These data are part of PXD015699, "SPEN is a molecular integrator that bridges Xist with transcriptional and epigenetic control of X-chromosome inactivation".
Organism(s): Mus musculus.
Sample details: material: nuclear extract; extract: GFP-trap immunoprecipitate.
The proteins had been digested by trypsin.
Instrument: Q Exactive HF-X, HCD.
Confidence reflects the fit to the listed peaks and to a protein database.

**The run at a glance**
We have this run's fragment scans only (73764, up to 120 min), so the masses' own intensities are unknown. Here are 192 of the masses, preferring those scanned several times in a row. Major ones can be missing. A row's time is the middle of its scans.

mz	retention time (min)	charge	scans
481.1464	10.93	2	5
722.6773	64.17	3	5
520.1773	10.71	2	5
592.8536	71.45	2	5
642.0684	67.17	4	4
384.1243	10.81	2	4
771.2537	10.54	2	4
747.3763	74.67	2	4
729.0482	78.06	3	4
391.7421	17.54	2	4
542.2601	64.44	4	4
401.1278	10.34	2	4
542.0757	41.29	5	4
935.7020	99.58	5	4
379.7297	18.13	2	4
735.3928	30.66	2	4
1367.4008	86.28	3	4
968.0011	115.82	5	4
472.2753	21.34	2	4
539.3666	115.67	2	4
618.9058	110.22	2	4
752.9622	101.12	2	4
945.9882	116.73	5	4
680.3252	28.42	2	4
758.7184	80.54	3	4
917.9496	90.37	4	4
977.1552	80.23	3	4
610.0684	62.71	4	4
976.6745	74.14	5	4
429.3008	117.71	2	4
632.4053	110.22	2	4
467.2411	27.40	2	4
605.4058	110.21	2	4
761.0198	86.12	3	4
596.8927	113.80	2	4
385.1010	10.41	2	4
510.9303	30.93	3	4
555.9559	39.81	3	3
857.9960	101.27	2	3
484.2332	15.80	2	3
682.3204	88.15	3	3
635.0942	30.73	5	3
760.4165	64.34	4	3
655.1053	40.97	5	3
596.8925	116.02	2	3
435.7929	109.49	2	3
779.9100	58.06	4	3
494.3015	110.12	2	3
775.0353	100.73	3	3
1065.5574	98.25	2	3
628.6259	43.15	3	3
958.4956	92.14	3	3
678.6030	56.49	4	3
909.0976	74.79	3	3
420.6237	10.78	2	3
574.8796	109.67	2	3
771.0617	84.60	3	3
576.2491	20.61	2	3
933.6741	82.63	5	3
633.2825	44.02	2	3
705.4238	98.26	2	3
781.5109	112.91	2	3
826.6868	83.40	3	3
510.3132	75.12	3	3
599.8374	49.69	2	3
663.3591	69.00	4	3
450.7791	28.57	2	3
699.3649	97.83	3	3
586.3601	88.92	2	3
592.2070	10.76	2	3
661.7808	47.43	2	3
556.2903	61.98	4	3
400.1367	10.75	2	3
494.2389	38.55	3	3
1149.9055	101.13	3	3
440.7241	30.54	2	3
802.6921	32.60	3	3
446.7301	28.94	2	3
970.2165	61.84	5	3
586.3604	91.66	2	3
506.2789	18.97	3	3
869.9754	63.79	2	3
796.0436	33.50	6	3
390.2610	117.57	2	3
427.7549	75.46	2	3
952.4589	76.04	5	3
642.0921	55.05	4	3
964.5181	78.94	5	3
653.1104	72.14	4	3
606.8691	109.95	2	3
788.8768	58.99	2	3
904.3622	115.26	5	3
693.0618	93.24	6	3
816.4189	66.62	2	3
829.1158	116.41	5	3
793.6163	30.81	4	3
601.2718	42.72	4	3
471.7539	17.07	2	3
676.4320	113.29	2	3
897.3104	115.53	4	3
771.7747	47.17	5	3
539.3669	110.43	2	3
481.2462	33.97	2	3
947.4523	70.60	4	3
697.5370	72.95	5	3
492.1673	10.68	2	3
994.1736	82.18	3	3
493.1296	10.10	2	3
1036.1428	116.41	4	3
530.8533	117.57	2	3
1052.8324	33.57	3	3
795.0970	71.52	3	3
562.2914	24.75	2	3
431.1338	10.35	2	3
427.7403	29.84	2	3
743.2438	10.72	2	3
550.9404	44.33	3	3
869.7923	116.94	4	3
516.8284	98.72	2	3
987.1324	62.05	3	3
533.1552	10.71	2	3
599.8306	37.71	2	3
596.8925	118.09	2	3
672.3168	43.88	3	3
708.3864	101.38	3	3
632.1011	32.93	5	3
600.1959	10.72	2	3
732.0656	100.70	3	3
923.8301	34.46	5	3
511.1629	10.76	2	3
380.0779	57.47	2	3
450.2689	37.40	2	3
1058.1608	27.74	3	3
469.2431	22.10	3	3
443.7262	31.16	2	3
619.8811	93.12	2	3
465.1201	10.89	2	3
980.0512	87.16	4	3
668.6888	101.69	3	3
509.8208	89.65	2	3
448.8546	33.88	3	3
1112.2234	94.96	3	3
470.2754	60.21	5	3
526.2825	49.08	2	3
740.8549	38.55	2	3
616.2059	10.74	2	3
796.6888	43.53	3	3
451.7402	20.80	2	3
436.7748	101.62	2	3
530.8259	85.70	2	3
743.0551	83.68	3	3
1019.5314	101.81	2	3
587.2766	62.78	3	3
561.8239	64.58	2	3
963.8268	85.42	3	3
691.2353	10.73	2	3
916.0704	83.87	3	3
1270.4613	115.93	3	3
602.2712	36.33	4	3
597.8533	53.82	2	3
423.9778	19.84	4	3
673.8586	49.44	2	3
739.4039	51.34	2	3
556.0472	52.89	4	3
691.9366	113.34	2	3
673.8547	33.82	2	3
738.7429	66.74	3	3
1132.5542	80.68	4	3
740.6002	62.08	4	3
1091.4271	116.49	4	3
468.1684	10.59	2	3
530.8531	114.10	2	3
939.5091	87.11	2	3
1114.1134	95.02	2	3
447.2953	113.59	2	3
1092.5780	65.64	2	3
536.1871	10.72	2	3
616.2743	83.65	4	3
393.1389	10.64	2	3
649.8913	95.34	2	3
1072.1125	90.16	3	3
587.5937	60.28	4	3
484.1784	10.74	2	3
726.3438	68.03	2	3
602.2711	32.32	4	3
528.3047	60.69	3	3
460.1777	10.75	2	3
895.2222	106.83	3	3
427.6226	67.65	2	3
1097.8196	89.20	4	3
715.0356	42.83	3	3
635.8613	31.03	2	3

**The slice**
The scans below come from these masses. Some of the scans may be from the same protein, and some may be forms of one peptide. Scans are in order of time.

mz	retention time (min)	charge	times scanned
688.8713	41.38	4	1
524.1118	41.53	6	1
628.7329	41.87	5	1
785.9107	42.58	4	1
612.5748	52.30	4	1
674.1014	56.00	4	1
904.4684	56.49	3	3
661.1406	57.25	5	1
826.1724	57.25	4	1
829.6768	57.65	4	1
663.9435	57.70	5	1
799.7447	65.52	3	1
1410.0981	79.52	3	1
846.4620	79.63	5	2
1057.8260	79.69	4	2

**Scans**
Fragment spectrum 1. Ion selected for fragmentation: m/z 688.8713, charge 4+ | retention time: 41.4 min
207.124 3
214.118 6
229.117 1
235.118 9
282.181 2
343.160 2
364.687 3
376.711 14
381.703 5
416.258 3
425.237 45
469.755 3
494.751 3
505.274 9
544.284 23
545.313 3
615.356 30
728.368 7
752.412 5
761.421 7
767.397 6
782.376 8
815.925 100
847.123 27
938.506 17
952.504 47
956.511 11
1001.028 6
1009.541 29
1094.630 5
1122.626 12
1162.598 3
Proposed sequence: GGVEQTRLPAIPTNRPSEPHAQLQR
Conf.: very strong
Protein: Msx2-interacting protein (Spen, Q62504)
Annotation:
y14++: 815.925
b18++: 952.504
y7++: 425.237
y5+: 615.356
b10+: 1009.541
y22+++: 847.123
y14+++: 544.284
b9+: 938.506
y6++: 376.711
b11+: 1122.626
y17++: 956.511
int PH: 235.118
b10++: 505.274
y20+++: 761.421
b7+: 728.368
y13++: 767.397
b3+: 214.118
b19++: 1001.028
y6+: 752.412
a11+: 1094.630
b9++: 469.755
y10+: 1162.598
y3+: 416.258
b7++: 364.687
int PH-CO: 207.124
b4+: 343.160
int LPA: 282.181
int VE: 229.117

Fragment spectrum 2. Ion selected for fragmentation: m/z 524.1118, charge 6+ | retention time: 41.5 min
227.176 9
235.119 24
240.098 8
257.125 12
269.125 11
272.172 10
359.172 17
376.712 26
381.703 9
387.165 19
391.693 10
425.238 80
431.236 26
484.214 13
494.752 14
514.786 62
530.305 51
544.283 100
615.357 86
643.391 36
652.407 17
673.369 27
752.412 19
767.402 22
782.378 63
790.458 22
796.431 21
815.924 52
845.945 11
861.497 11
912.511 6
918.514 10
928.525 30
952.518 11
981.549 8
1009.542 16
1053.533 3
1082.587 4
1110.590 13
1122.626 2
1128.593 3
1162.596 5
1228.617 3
Against scan 1, this peptide measures about 387.17 Da heavier. The peaks in common include scan 1's y5+, y6+, y6++, y7++, y10+, y13++, y14++ and y14+++.
Proposed sequence: GTQTGGVEQTRLPAIPTNRPSEPHAQLQR
Conf.: strong
Protein: Msx2-interacting protein (Spen, Q62504)
Annotation:
y14+++: 544.283
y5+: 615.357
y7++: 425.238
y14++: 815.924
y6++: 376.712
int PH: 235.119
y13++: 767.402
y6+: 752.412
b6-H2O+: 484.214
b3-H2O+: 269.125
b17-NH3++: 845.945
y10+: 1162.596
y19-NH3++: 1082.587
b12+: 1228.617
Apparently also in the isolation window: QGAFLVNAAR, 2+, precursor 523.79. Ions: b3+ 257.125, y4+ 431.236, y5+ 530.305, y6+ 643.391, y7+ 790.458, y8+ 861.497, y9+ 918.514

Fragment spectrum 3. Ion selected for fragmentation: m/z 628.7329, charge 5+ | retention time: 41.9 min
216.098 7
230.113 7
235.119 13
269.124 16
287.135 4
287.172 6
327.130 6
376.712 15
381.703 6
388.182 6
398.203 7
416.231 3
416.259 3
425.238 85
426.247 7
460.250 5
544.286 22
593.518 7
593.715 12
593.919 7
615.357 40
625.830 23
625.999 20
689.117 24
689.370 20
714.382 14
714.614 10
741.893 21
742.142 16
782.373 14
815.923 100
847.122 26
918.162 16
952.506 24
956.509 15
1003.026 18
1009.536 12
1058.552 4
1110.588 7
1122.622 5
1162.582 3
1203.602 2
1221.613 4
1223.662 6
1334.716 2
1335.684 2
The same neutral mass as scan 2, in a different charge state and at about the same time. Recurring here: that scan's y5+, y6++, y7++, y14++ and y14+++.
Proposed sequence: GTQTGGVEQTRLPAIPTNRPSEPHAQLQR
Conf.: strong
Protein: Msx2-interacting protein (Spen, Q62504)
Annotation:
y14++: 815.923
y7++: 425.238
y5+: 615.357
y22+++: 847.122
y14+++: 544.286
y25+++: 918.162
b3-H2O+: 269.124
y17++: 956.509
y6++: 376.712
int PH: 235.119
int TQ: 230.113
int TN: 216.098
b4+: 388.182
b3+: 287.135
y3+: 416.259

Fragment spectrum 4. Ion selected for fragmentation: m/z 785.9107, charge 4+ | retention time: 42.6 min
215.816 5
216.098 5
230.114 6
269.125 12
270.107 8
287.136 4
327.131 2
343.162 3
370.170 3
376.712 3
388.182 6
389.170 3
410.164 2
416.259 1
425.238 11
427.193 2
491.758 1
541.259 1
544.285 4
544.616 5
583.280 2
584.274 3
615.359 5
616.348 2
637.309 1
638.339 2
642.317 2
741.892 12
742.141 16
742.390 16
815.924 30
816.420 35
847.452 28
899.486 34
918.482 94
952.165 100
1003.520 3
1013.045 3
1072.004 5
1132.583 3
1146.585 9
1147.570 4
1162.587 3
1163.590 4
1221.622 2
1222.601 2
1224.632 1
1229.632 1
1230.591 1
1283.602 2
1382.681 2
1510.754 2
Compared with scan 3, this peptide measures about 0.99 Da heavier. Recurring here: that scan's b3+, b4+, y3+, y5+, y6++, y7++, y14++ and y14+++. Moved by the same mass, divided by the ion's charge: that scan's y22+++ to 847.452, y25+++ to 918.482.
Proposed sequence: GTQTGGVEQ(deam)TRLPAIPTNRPSEPHAQLQR
Conf.: weak
Other candidates: GTQTGGVEQTRLPAIPTN(deam)RPSEPHAQLQR, very weak
The doubt is over which residue is modified.
Protein: Msx2-interacting protein (Spen, Q62504)
Annotation (best match):
y26+++: 952.165
y25+++: 918.482
y14++ 13C: 816.420
y24+++: 899.486
y14++: 815.924
y22+++: 847.452
b3-H2O+: 269.125
y7++: 425.238
b22++: 1146.585
b3-NH3+: 270.107
b4+: 388.182
int TQ: 230.114
y5+: 615.359
int TN: 216.098
y14+++ 13C: 544.616
b3+: 287.136
y14+++: 544.285
y10+ 13C: 1163.590
b4-H2O+: 370.170
b7-NH3+: 584.274
y18++: 1013.045
y10+: 1162.587
int GGVE: 343.162
y6++: 376.712
b7-H2O+: 583.280
b5-H2O+: 427.193
y3+: 416.259
b12+: 1229.632

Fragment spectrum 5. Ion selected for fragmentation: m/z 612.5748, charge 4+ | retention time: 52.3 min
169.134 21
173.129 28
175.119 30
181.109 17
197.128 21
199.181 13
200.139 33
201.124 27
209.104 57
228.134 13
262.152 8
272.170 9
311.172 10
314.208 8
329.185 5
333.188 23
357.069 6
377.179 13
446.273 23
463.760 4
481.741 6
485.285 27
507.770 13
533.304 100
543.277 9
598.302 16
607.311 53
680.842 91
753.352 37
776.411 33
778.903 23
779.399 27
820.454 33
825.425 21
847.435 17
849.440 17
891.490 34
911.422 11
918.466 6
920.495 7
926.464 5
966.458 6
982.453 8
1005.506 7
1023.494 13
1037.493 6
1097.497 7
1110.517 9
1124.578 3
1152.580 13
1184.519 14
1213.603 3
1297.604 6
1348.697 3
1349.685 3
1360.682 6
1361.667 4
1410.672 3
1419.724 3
Proposed sequence: HAPAQQLTHTQFPVASSISLASR
Conf.: very strong
Protein: Msx2-interacting protein (Spen, Q62504)
Annotation:
y5+: 533.304
b12++: 680.842
b2+: 209.104
b11++: 607.311
y9+: 891.490
y8+: 820.454
y1+: 175.119
int SI-CO: 173.129
int SI: 201.124
b14++ 13C: 779.399
y4+: 446.273
b14++: 778.903
y3+: 333.188
int PV-CO: 169.134
int PV: 197.128
a2+: 181.109
b11-H2O++: 598.302
int TQF: 377.179
b10++: 543.277
int ISL: 314.208
y2+: 262.152
b12+: 1360.682
b11+: 1213.603

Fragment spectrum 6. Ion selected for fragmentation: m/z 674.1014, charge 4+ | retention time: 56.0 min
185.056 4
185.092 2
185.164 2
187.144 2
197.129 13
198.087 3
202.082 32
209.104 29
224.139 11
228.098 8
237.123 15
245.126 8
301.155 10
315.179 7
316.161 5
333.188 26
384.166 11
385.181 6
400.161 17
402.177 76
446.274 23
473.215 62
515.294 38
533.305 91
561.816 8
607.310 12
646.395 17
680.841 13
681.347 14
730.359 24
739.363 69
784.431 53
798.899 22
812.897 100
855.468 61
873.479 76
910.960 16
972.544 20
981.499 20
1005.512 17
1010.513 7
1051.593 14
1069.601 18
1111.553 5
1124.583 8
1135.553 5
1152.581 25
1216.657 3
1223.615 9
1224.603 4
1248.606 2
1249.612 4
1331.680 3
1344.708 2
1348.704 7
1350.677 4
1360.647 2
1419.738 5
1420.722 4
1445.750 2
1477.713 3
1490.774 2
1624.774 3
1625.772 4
Proposed sequence: TYHAPAQQLTHTQFPVAS(-h2o)SISLASR
Conf.: weak
Other candidates: TYHAPAQQLTHTQFPVASS(-h2o)ISLASR, weak
The doubt is over which residue is modified.
Protein: Msx2-interacting protein (Spen, Q62504)
Annotation (best match):
b14++: 812.897
y5+: 533.305
y9+: 873.479
b3+: 402.177
b13++: 739.363
b4+: 473.215
y9-H2O+: 855.468
y8-H2O+: 784.431
y5-H2O+: 515.294
int HA: 209.104
y3+: 333.188
b13-H2O++: 730.359
y4+: 446.274
y10+: 972.544
y11+: 1069.601
y6+: 646.395
b16++: 910.960
a2+: 237.123
y11-H2O+: 1051.593
int PV: 197.129
b3-H2O+: 384.166
int AS(-h2o)S: 228.098
y2-NH3+: 245.126
b9+: 1010.513
y3-H2O+: 315.179
b7++: 385.181
b10+: 1111.553
y3-NH3+: 316.161
b14+ 13C: 1625.772
y12+: 1216.657
b14+: 1624.774
b13+: 1477.713
b11+: 1248.606
y13+: 1344.708
y14+: 1445.750

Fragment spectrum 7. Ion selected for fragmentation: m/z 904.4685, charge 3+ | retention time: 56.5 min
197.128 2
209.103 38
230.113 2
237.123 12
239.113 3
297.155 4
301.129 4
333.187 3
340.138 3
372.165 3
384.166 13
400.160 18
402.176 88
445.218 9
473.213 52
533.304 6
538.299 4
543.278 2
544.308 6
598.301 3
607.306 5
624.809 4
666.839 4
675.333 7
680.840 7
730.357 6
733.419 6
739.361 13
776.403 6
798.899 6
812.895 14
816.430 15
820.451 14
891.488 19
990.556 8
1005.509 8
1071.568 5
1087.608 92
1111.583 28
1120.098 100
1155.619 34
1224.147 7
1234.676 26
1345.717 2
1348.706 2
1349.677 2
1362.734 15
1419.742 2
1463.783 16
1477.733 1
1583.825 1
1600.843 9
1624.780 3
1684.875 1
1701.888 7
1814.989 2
Compared with scan 5, this peptide measures about 264.11 Da heavier. The peaks in common include scan 5's y3+, y5+, y8+ and y9+. Shifted by that mass, divided by the ion's charge: scan 5's b2+ to 473.213 (b4+ here), b10++ to 675.333 (b12++ here), b11++ to 739.361 (b13++ here), b12+ to 1624.780 (b14+ here), b12++ to 812.895 (b14++ here).
Proposed sequence: TYHAPAQQLTHTQFPVASSISLASR
Conf.: very strong
Protein: Msx2-interacting protein (Spen, Q62504)
Annotation:
y21++: 1120.098
y11+: 1087.608
b3+: 402.176
b4+: 473.213
int HA: 209.103
y22++: 1155.619
y21-NH3++: 1111.583
y12+: 1234.676
y9+: 891.488
y14+: 1463.783
y23+++: 816.430
y13+: 1362.734
b14++: 812.895
y8+: 820.451
b13++: 739.361
b3-H2O+: 384.166
a2+: 237.123
a4+: 445.218
y15+: 1600.843
y10+: 990.556
y16+: 1701.888
y23++: 1224.147
b12++: 675.333
b13-H2O++: 730.357
y11++: 544.308
y5+: 533.304
y7+: 733.419
y20++: 1071.568
int PAQQL: 538.299
b11++: 624.809
int YH: 301.129
int PAQ: 297.155
y3+: 333.187
int YHA: 372.165
int TH: 239.113
b14+: 1624.780
int TQ: 230.113
y13-NH3+: 1345.717
int PV: 197.128
y16-NH3+: 1684.875
y15-NH3+: 1583.825

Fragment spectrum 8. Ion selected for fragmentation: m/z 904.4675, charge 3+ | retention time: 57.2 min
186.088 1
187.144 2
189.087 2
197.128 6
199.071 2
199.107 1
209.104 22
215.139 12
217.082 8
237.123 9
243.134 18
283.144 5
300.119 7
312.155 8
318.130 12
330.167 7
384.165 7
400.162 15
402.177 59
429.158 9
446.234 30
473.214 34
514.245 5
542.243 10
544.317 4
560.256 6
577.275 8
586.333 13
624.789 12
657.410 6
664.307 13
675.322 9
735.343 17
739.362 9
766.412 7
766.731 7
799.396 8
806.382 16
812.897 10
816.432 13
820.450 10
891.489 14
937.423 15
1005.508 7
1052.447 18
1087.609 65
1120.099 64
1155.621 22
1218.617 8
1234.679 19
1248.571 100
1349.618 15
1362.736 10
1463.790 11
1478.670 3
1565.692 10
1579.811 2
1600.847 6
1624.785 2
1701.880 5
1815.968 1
Same precursor as scan 7. The peaks in common include scan 7's y12+, y13+, y14+, y15+, y16+, y21++, y22++ and y23+++.
Proposed sequence: TYHAPAQQLTHTQFPVASSISLASR
Conf.: strong
Protein: Msx2-interacting protein (Spen, Q62504)
Annotation:
y11+: 1087.609
y21++: 1120.099
b3+: 402.177
b4+: 473.214
int HA: 209.104
y22++: 1155.621
y12+: 1234.679
y9+: 891.489
y23+++: 816.432
int LT: 215.139
y14+: 1463.790
b14++: 812.897
y8+: 820.450
y13+: 1362.736
b13++: 739.362
a2+: 237.123
b3-H2O+: 384.165
int PV: 197.128
y15+: 1600.847
y16+: 1701.880
b14+: 1624.785
int LT-CO: 187.144

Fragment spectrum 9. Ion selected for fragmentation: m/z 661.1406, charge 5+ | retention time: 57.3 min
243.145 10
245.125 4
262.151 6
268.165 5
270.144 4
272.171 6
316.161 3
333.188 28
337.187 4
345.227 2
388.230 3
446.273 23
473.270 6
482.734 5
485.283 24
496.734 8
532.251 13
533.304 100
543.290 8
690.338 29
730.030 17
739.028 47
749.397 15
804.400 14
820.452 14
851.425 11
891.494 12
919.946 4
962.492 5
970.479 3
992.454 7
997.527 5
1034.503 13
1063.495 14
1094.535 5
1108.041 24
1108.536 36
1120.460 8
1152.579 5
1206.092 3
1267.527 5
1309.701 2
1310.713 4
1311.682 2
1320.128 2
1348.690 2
Against scan 7, this peptide measures about 590.28 Da heavier. Recurring here: scan 7's y3+, y5+, y8+ and y9+. Moved by the same mass, divided by the ion's charge: scan 7's b3+ to 992.454 (b8+ here), b4+ to 1063.495 (b9+ here), b11++ to 919.946 (b16++ here), b12++ to 970.479 (b17++ here), b13++ to 1034.503 (b18++ here).
Proposed sequence: YGDVRTYHAPAQQLTHTQFPVASSISLASR
Conf.: strong
Protein: Msx2-interacting protein (Spen, Q62504)
Annotation:
y5+: 533.304
b19+++: 739.028
b19++ 13C: 1108.536
y3+: 333.188
b19++: 1108.041
y4+: 446.273
b9+: 1063.495
y8+: 820.452
b21+++: 804.400
b9++: 532.251
b18++: 1034.503
y9+: 891.494
b15++: 851.425
b8++: 496.734
b8+: 992.454
y2+: 262.151
int PVA: 268.165
y2-NH3+: 245.125
b16++: 919.946
b17++: 970.479
b21++: 1206.092
y3-NH3+: 316.161
b24-NH3++: 1320.128

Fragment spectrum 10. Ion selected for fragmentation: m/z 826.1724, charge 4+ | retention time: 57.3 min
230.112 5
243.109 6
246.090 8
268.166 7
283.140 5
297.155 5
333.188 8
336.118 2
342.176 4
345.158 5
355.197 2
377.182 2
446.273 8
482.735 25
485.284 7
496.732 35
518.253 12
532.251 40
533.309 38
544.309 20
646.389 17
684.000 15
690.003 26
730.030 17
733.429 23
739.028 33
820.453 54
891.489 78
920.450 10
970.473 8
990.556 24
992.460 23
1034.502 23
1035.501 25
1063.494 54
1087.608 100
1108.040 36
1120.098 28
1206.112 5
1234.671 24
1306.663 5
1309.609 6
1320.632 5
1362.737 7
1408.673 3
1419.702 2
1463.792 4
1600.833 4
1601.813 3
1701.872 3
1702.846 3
Same neutral mass as scan 9, at another charge and at about the same time. The peaks in common include scan 9's b19++, b19+++, b21++, y3+, y4+, y5+, y8+ and y9+.
Proposed sequence: YGDVRTYHAPAQQLTHTQFPVASSISLASR
Conf.: very strong
Protein: Msx2-interacting protein (Spen, Q62504)
Annotation:
y11+: 1087.608
y9+: 891.489
b9+: 1063.494
y8+: 820.453
b9++: 532.251
y5+: 533.309
b19++: 1108.040
b8++: 496.732
b19+++: 739.028
y21++: 1120.098
b18+++: 690.003
a9+: 1035.501
y12+: 1234.671
y10+: 990.556
b18++: 1034.502
b8+: 992.460
y7+: 733.429
y11++: 544.309
y6+: 646.389
y4+: 446.273
b17++: 970.473
y3+: 333.188
int PVA: 268.166
y13+: 1362.737
b21++: 1206.112
int PAQ: 297.155
int TQ: 230.112
y14+: 1463.792
y15+: 1600.833
y16+: 1701.872
int TQF: 377.182
int PVAS: 355.197
b3+: 336.118
b26-H2O++: 1419.702

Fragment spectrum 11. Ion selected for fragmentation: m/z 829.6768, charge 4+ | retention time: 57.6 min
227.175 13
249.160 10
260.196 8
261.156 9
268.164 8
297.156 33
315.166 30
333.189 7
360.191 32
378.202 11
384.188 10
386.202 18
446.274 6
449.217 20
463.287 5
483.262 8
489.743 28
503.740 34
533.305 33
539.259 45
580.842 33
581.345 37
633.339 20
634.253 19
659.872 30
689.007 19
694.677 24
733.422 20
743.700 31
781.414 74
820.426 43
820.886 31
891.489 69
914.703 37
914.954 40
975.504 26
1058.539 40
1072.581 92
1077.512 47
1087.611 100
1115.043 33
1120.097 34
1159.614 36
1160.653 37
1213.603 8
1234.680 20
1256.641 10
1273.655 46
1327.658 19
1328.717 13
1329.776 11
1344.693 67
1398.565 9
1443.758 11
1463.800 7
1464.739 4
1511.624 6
Proposed sequence: unknown

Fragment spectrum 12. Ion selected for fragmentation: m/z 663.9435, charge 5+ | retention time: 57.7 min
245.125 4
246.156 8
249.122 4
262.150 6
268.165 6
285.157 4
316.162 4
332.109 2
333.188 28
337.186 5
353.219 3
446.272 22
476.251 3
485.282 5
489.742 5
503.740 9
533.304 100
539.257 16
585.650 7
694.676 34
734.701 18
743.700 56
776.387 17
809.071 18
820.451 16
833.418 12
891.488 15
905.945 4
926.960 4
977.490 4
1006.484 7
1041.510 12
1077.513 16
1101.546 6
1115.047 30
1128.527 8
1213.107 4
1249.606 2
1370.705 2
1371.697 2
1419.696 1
Proposed sequence: unassigned

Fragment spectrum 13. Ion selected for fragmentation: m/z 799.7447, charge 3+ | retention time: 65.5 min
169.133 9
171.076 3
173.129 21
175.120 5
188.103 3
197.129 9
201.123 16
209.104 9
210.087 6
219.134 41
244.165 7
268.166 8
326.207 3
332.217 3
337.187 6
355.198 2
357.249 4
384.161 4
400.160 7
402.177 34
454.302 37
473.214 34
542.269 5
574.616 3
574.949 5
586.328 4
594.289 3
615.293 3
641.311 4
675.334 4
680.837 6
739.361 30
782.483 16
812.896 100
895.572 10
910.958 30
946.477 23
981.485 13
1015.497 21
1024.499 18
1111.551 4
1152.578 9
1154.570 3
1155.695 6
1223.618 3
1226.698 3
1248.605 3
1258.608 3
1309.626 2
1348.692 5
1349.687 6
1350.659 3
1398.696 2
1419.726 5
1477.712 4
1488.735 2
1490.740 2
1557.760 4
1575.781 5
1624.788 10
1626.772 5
Relative to scan 8, this peptide measures about 314.17 Da lighter. The peaks in common include scan 8's b3+, b4+, b13++, b14+ and b14++.
Proposed sequence: TYHAPAQQLTHTQFPVASSISL
Conf.: very strong
Protein: Msx2-interacting protein (Spen, Q62504)
Annotation:
b14++: 812.896
y2+: 219.134
b4+: 473.214
b3+: 402.177
b16++: 910.958
b13++: 739.361
b17++: 946.477
b19-H2O++: 1024.499
y2-H2O+: 201.123
b18-NH3++: 981.485
b14+: 1624.788
int PV-CO: 169.133
int PV: 197.129
int HA: 209.104
int PVA: 268.166
b10+: 1111.551
b12++: 675.334
b13+: 1477.712
b11+: 1248.605
y3+: 332.217
int PVAS: 355.198

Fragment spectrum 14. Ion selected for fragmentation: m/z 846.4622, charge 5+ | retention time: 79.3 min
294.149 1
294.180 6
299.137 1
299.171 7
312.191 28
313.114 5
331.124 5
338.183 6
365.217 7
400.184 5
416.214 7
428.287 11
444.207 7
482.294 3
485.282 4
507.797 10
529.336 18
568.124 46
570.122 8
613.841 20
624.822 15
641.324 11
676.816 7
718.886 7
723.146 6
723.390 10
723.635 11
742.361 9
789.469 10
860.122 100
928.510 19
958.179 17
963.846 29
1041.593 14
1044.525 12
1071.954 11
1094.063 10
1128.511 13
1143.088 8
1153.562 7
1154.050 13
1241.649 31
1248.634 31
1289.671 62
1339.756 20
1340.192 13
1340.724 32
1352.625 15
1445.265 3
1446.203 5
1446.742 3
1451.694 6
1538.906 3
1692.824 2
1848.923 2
Proposed sequence: ILTVTPSSQLQGLPLTPPVVVTHGVQIVHSSGELFQEYR at M+1
Conf.: moderate
Other candidates: ILTVTPSSQ(deam)LQGLPLTPPVVVTHGVQIVHSSGELFQEYR, very weak
Deamidation and a 13C precursor both add about 1 Da.
Protein: Msx2-interacting protein (Spen, Q62504)
Annotation (best match):
y23+++: 860.122
y23++: 1289.671
y26+++: 963.846
int PLT: 312.191
y11+: 1352.625
y24++: 1340.192
int PSSQLQ: 641.324
y5+: 742.361
y20++: 1143.088
y11++: 676.816
int LQG: 299.171
int SSQL: 416.214
y2+: 338.183
int PPV: 294.180
y12+: 1451.694
int PSSQ: 400.184
y26++: 1445.265
y14+: 1692.824
y16+: 1848.923

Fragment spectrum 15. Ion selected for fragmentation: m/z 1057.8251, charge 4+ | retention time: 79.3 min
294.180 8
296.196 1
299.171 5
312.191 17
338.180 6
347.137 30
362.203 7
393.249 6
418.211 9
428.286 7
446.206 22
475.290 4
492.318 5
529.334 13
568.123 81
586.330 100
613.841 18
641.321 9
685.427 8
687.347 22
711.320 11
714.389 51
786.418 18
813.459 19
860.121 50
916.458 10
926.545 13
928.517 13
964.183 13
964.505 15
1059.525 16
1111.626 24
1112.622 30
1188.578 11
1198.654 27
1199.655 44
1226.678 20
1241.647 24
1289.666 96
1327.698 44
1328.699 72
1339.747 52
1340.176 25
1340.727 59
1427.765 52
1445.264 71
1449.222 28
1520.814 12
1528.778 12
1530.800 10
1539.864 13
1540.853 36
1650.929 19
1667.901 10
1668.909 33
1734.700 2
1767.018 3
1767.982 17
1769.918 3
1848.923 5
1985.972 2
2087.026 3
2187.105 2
Proposed sequence: ILTVTPSSQ(deam)LQGLPLTPPVVVTHGVQIVHSSGELFQEYR
Conf.: very weak
Other candidates: ILTVTPSSQLQ(deam)GLPLTPPVVVTHGVQIVHSSGELFQEYR, very weak
The doubt is over which residue is modified.
Protein: Msx2-interacting protein (Spen, Q62504), if the peptide is right
Annotation (best match):
y23++: 1289.666
y26++: 1445.264
b13+: 1339.747
y23+++: 860.121
y24++: 1340.176
b12+: 1226.678
b16+: 1650.929
int PLT: 312.191
b9+: 928.517
y16-NH3++: 916.458
int PPV: 294.180
y2+: 338.180
int PPVV: 393.249
y16+: 1848.923
int PPVVV: 492.318
int LQG: 299.171
y18+: 2087.026
y17+: 1985.972
int PVV: 296.196

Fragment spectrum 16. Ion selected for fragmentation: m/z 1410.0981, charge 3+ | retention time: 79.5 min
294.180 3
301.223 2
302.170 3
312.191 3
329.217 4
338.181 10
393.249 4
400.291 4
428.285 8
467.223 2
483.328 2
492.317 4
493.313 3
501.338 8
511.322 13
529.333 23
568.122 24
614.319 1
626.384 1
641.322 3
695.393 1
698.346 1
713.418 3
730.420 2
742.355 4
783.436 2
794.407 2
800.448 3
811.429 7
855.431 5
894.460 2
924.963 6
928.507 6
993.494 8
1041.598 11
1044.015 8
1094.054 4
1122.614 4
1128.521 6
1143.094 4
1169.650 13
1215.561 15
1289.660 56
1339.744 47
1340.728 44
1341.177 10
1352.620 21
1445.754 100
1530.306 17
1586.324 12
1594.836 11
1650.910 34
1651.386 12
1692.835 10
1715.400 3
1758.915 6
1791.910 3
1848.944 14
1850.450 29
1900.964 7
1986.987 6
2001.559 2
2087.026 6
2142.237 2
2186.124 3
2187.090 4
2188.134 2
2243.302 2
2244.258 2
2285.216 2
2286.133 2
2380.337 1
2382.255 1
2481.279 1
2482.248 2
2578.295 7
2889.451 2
Proposed sequence: ILTVTPSSQLQ(deam)GLPLTPPVVVTHGVQIVHSSGELFQEYR
Conf.: moderate
Other candidates: ILTVTPSSQ(deam)LQGLPLTPPVVVTHGVQIVHSSGELFQEYR, very weak
The doubt is over which residue is modified.
Protein: Msx2-interacting protein (Spen, Q62504)
Annotation (best match):
y23++: 1289.660
b13+: 1339.744
b16+: 1650.910
y11+: 1352.620
y28++: 1530.306
y10+: 1215.561
y16+: 1848.944
b11+: 1169.650
y30++: 1651.386
y29-NH3++: 1586.324
y29++: 1594.836
y2+: 338.181
y14+: 1692.835
y17++: 993.494
y18++: 1044.015
y23+: 2578.295
y9+: 1128.521
y18+: 2087.026
y32++: 1758.915
y16++: 924.963
y6+: 855.431
y5+: 742.355
y20++: 1143.094
int PPVV: 393.249
int PPVVV: 492.317
int PPV: 294.180
y31++: 1715.400
y15+: 1791.910
y19+: 2186.124
int PLT: 312.191
int TVT: 302.170
y37++: 2001.559
b22+: 2243.302
y3+: 467.223
b21+: 2142.237
b23+: 2380.337
y22+: 2481.279

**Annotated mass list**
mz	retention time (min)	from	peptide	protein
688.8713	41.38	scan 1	GGVEQTRLPAIPTNRPSEPHAQLQR	Spen
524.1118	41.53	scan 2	GTQTGGVEQTRLPAIPTNRPSEPHAQLQR	Spen
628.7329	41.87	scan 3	GTQTGGVEQTRLPAIPTNRPSEPHAQLQR	Spen
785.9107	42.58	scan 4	GTQTGGVEQ(deam)TRLPAIPTNRPSEPHAQLQR (site uncertain)	Spen
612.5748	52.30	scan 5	HAPAQQLTHTQFPVASSISLASR	Spen
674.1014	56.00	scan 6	TYHAPAQQLTHTQFPVAS(-h2o)SISLASR (site uncertain)	Spen
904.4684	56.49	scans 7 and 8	TYHAPAQQLTHTQFPVASSISLASR	Spen
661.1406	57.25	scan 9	YGDVRTYHAPAQQLTHTQFPVASSISLASR	Spen
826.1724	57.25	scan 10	YGDVRTYHAPAQQLTHTQFPVASSISLASR	Spen
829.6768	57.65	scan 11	not assigned	-
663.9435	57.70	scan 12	not assigned	-
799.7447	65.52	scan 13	TYHAPAQQLTHTQFPVASSISL	Spen
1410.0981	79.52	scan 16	ILTVTPSSQLQ(deam)GLPLTPPVVVTHGVQIVHSSGELFQEYR (site uncertain)	Spen
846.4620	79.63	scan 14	ILTVTPSSQLQGLPLTPPVVVTHGVQIVHSSGELFQEYR at M+1 (uncertain)	Spen
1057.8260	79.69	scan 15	ILTVTPSSQ(deam)LQGLPLTPPVVVTHGVQIVHSSGELFQEYR (only a guess)	Spen, if the peptide is right

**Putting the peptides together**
- Scans 1, 2, 3, 4, 5, 6, 7, 8, 9, 10, 13, 14 and 16: 7 peptides of Msx2-interacting protein (Spen, Q62504). These scans cover residues 3242-3310 and 3373-3401 of its 3644 residues. Scan 15 may belong here too.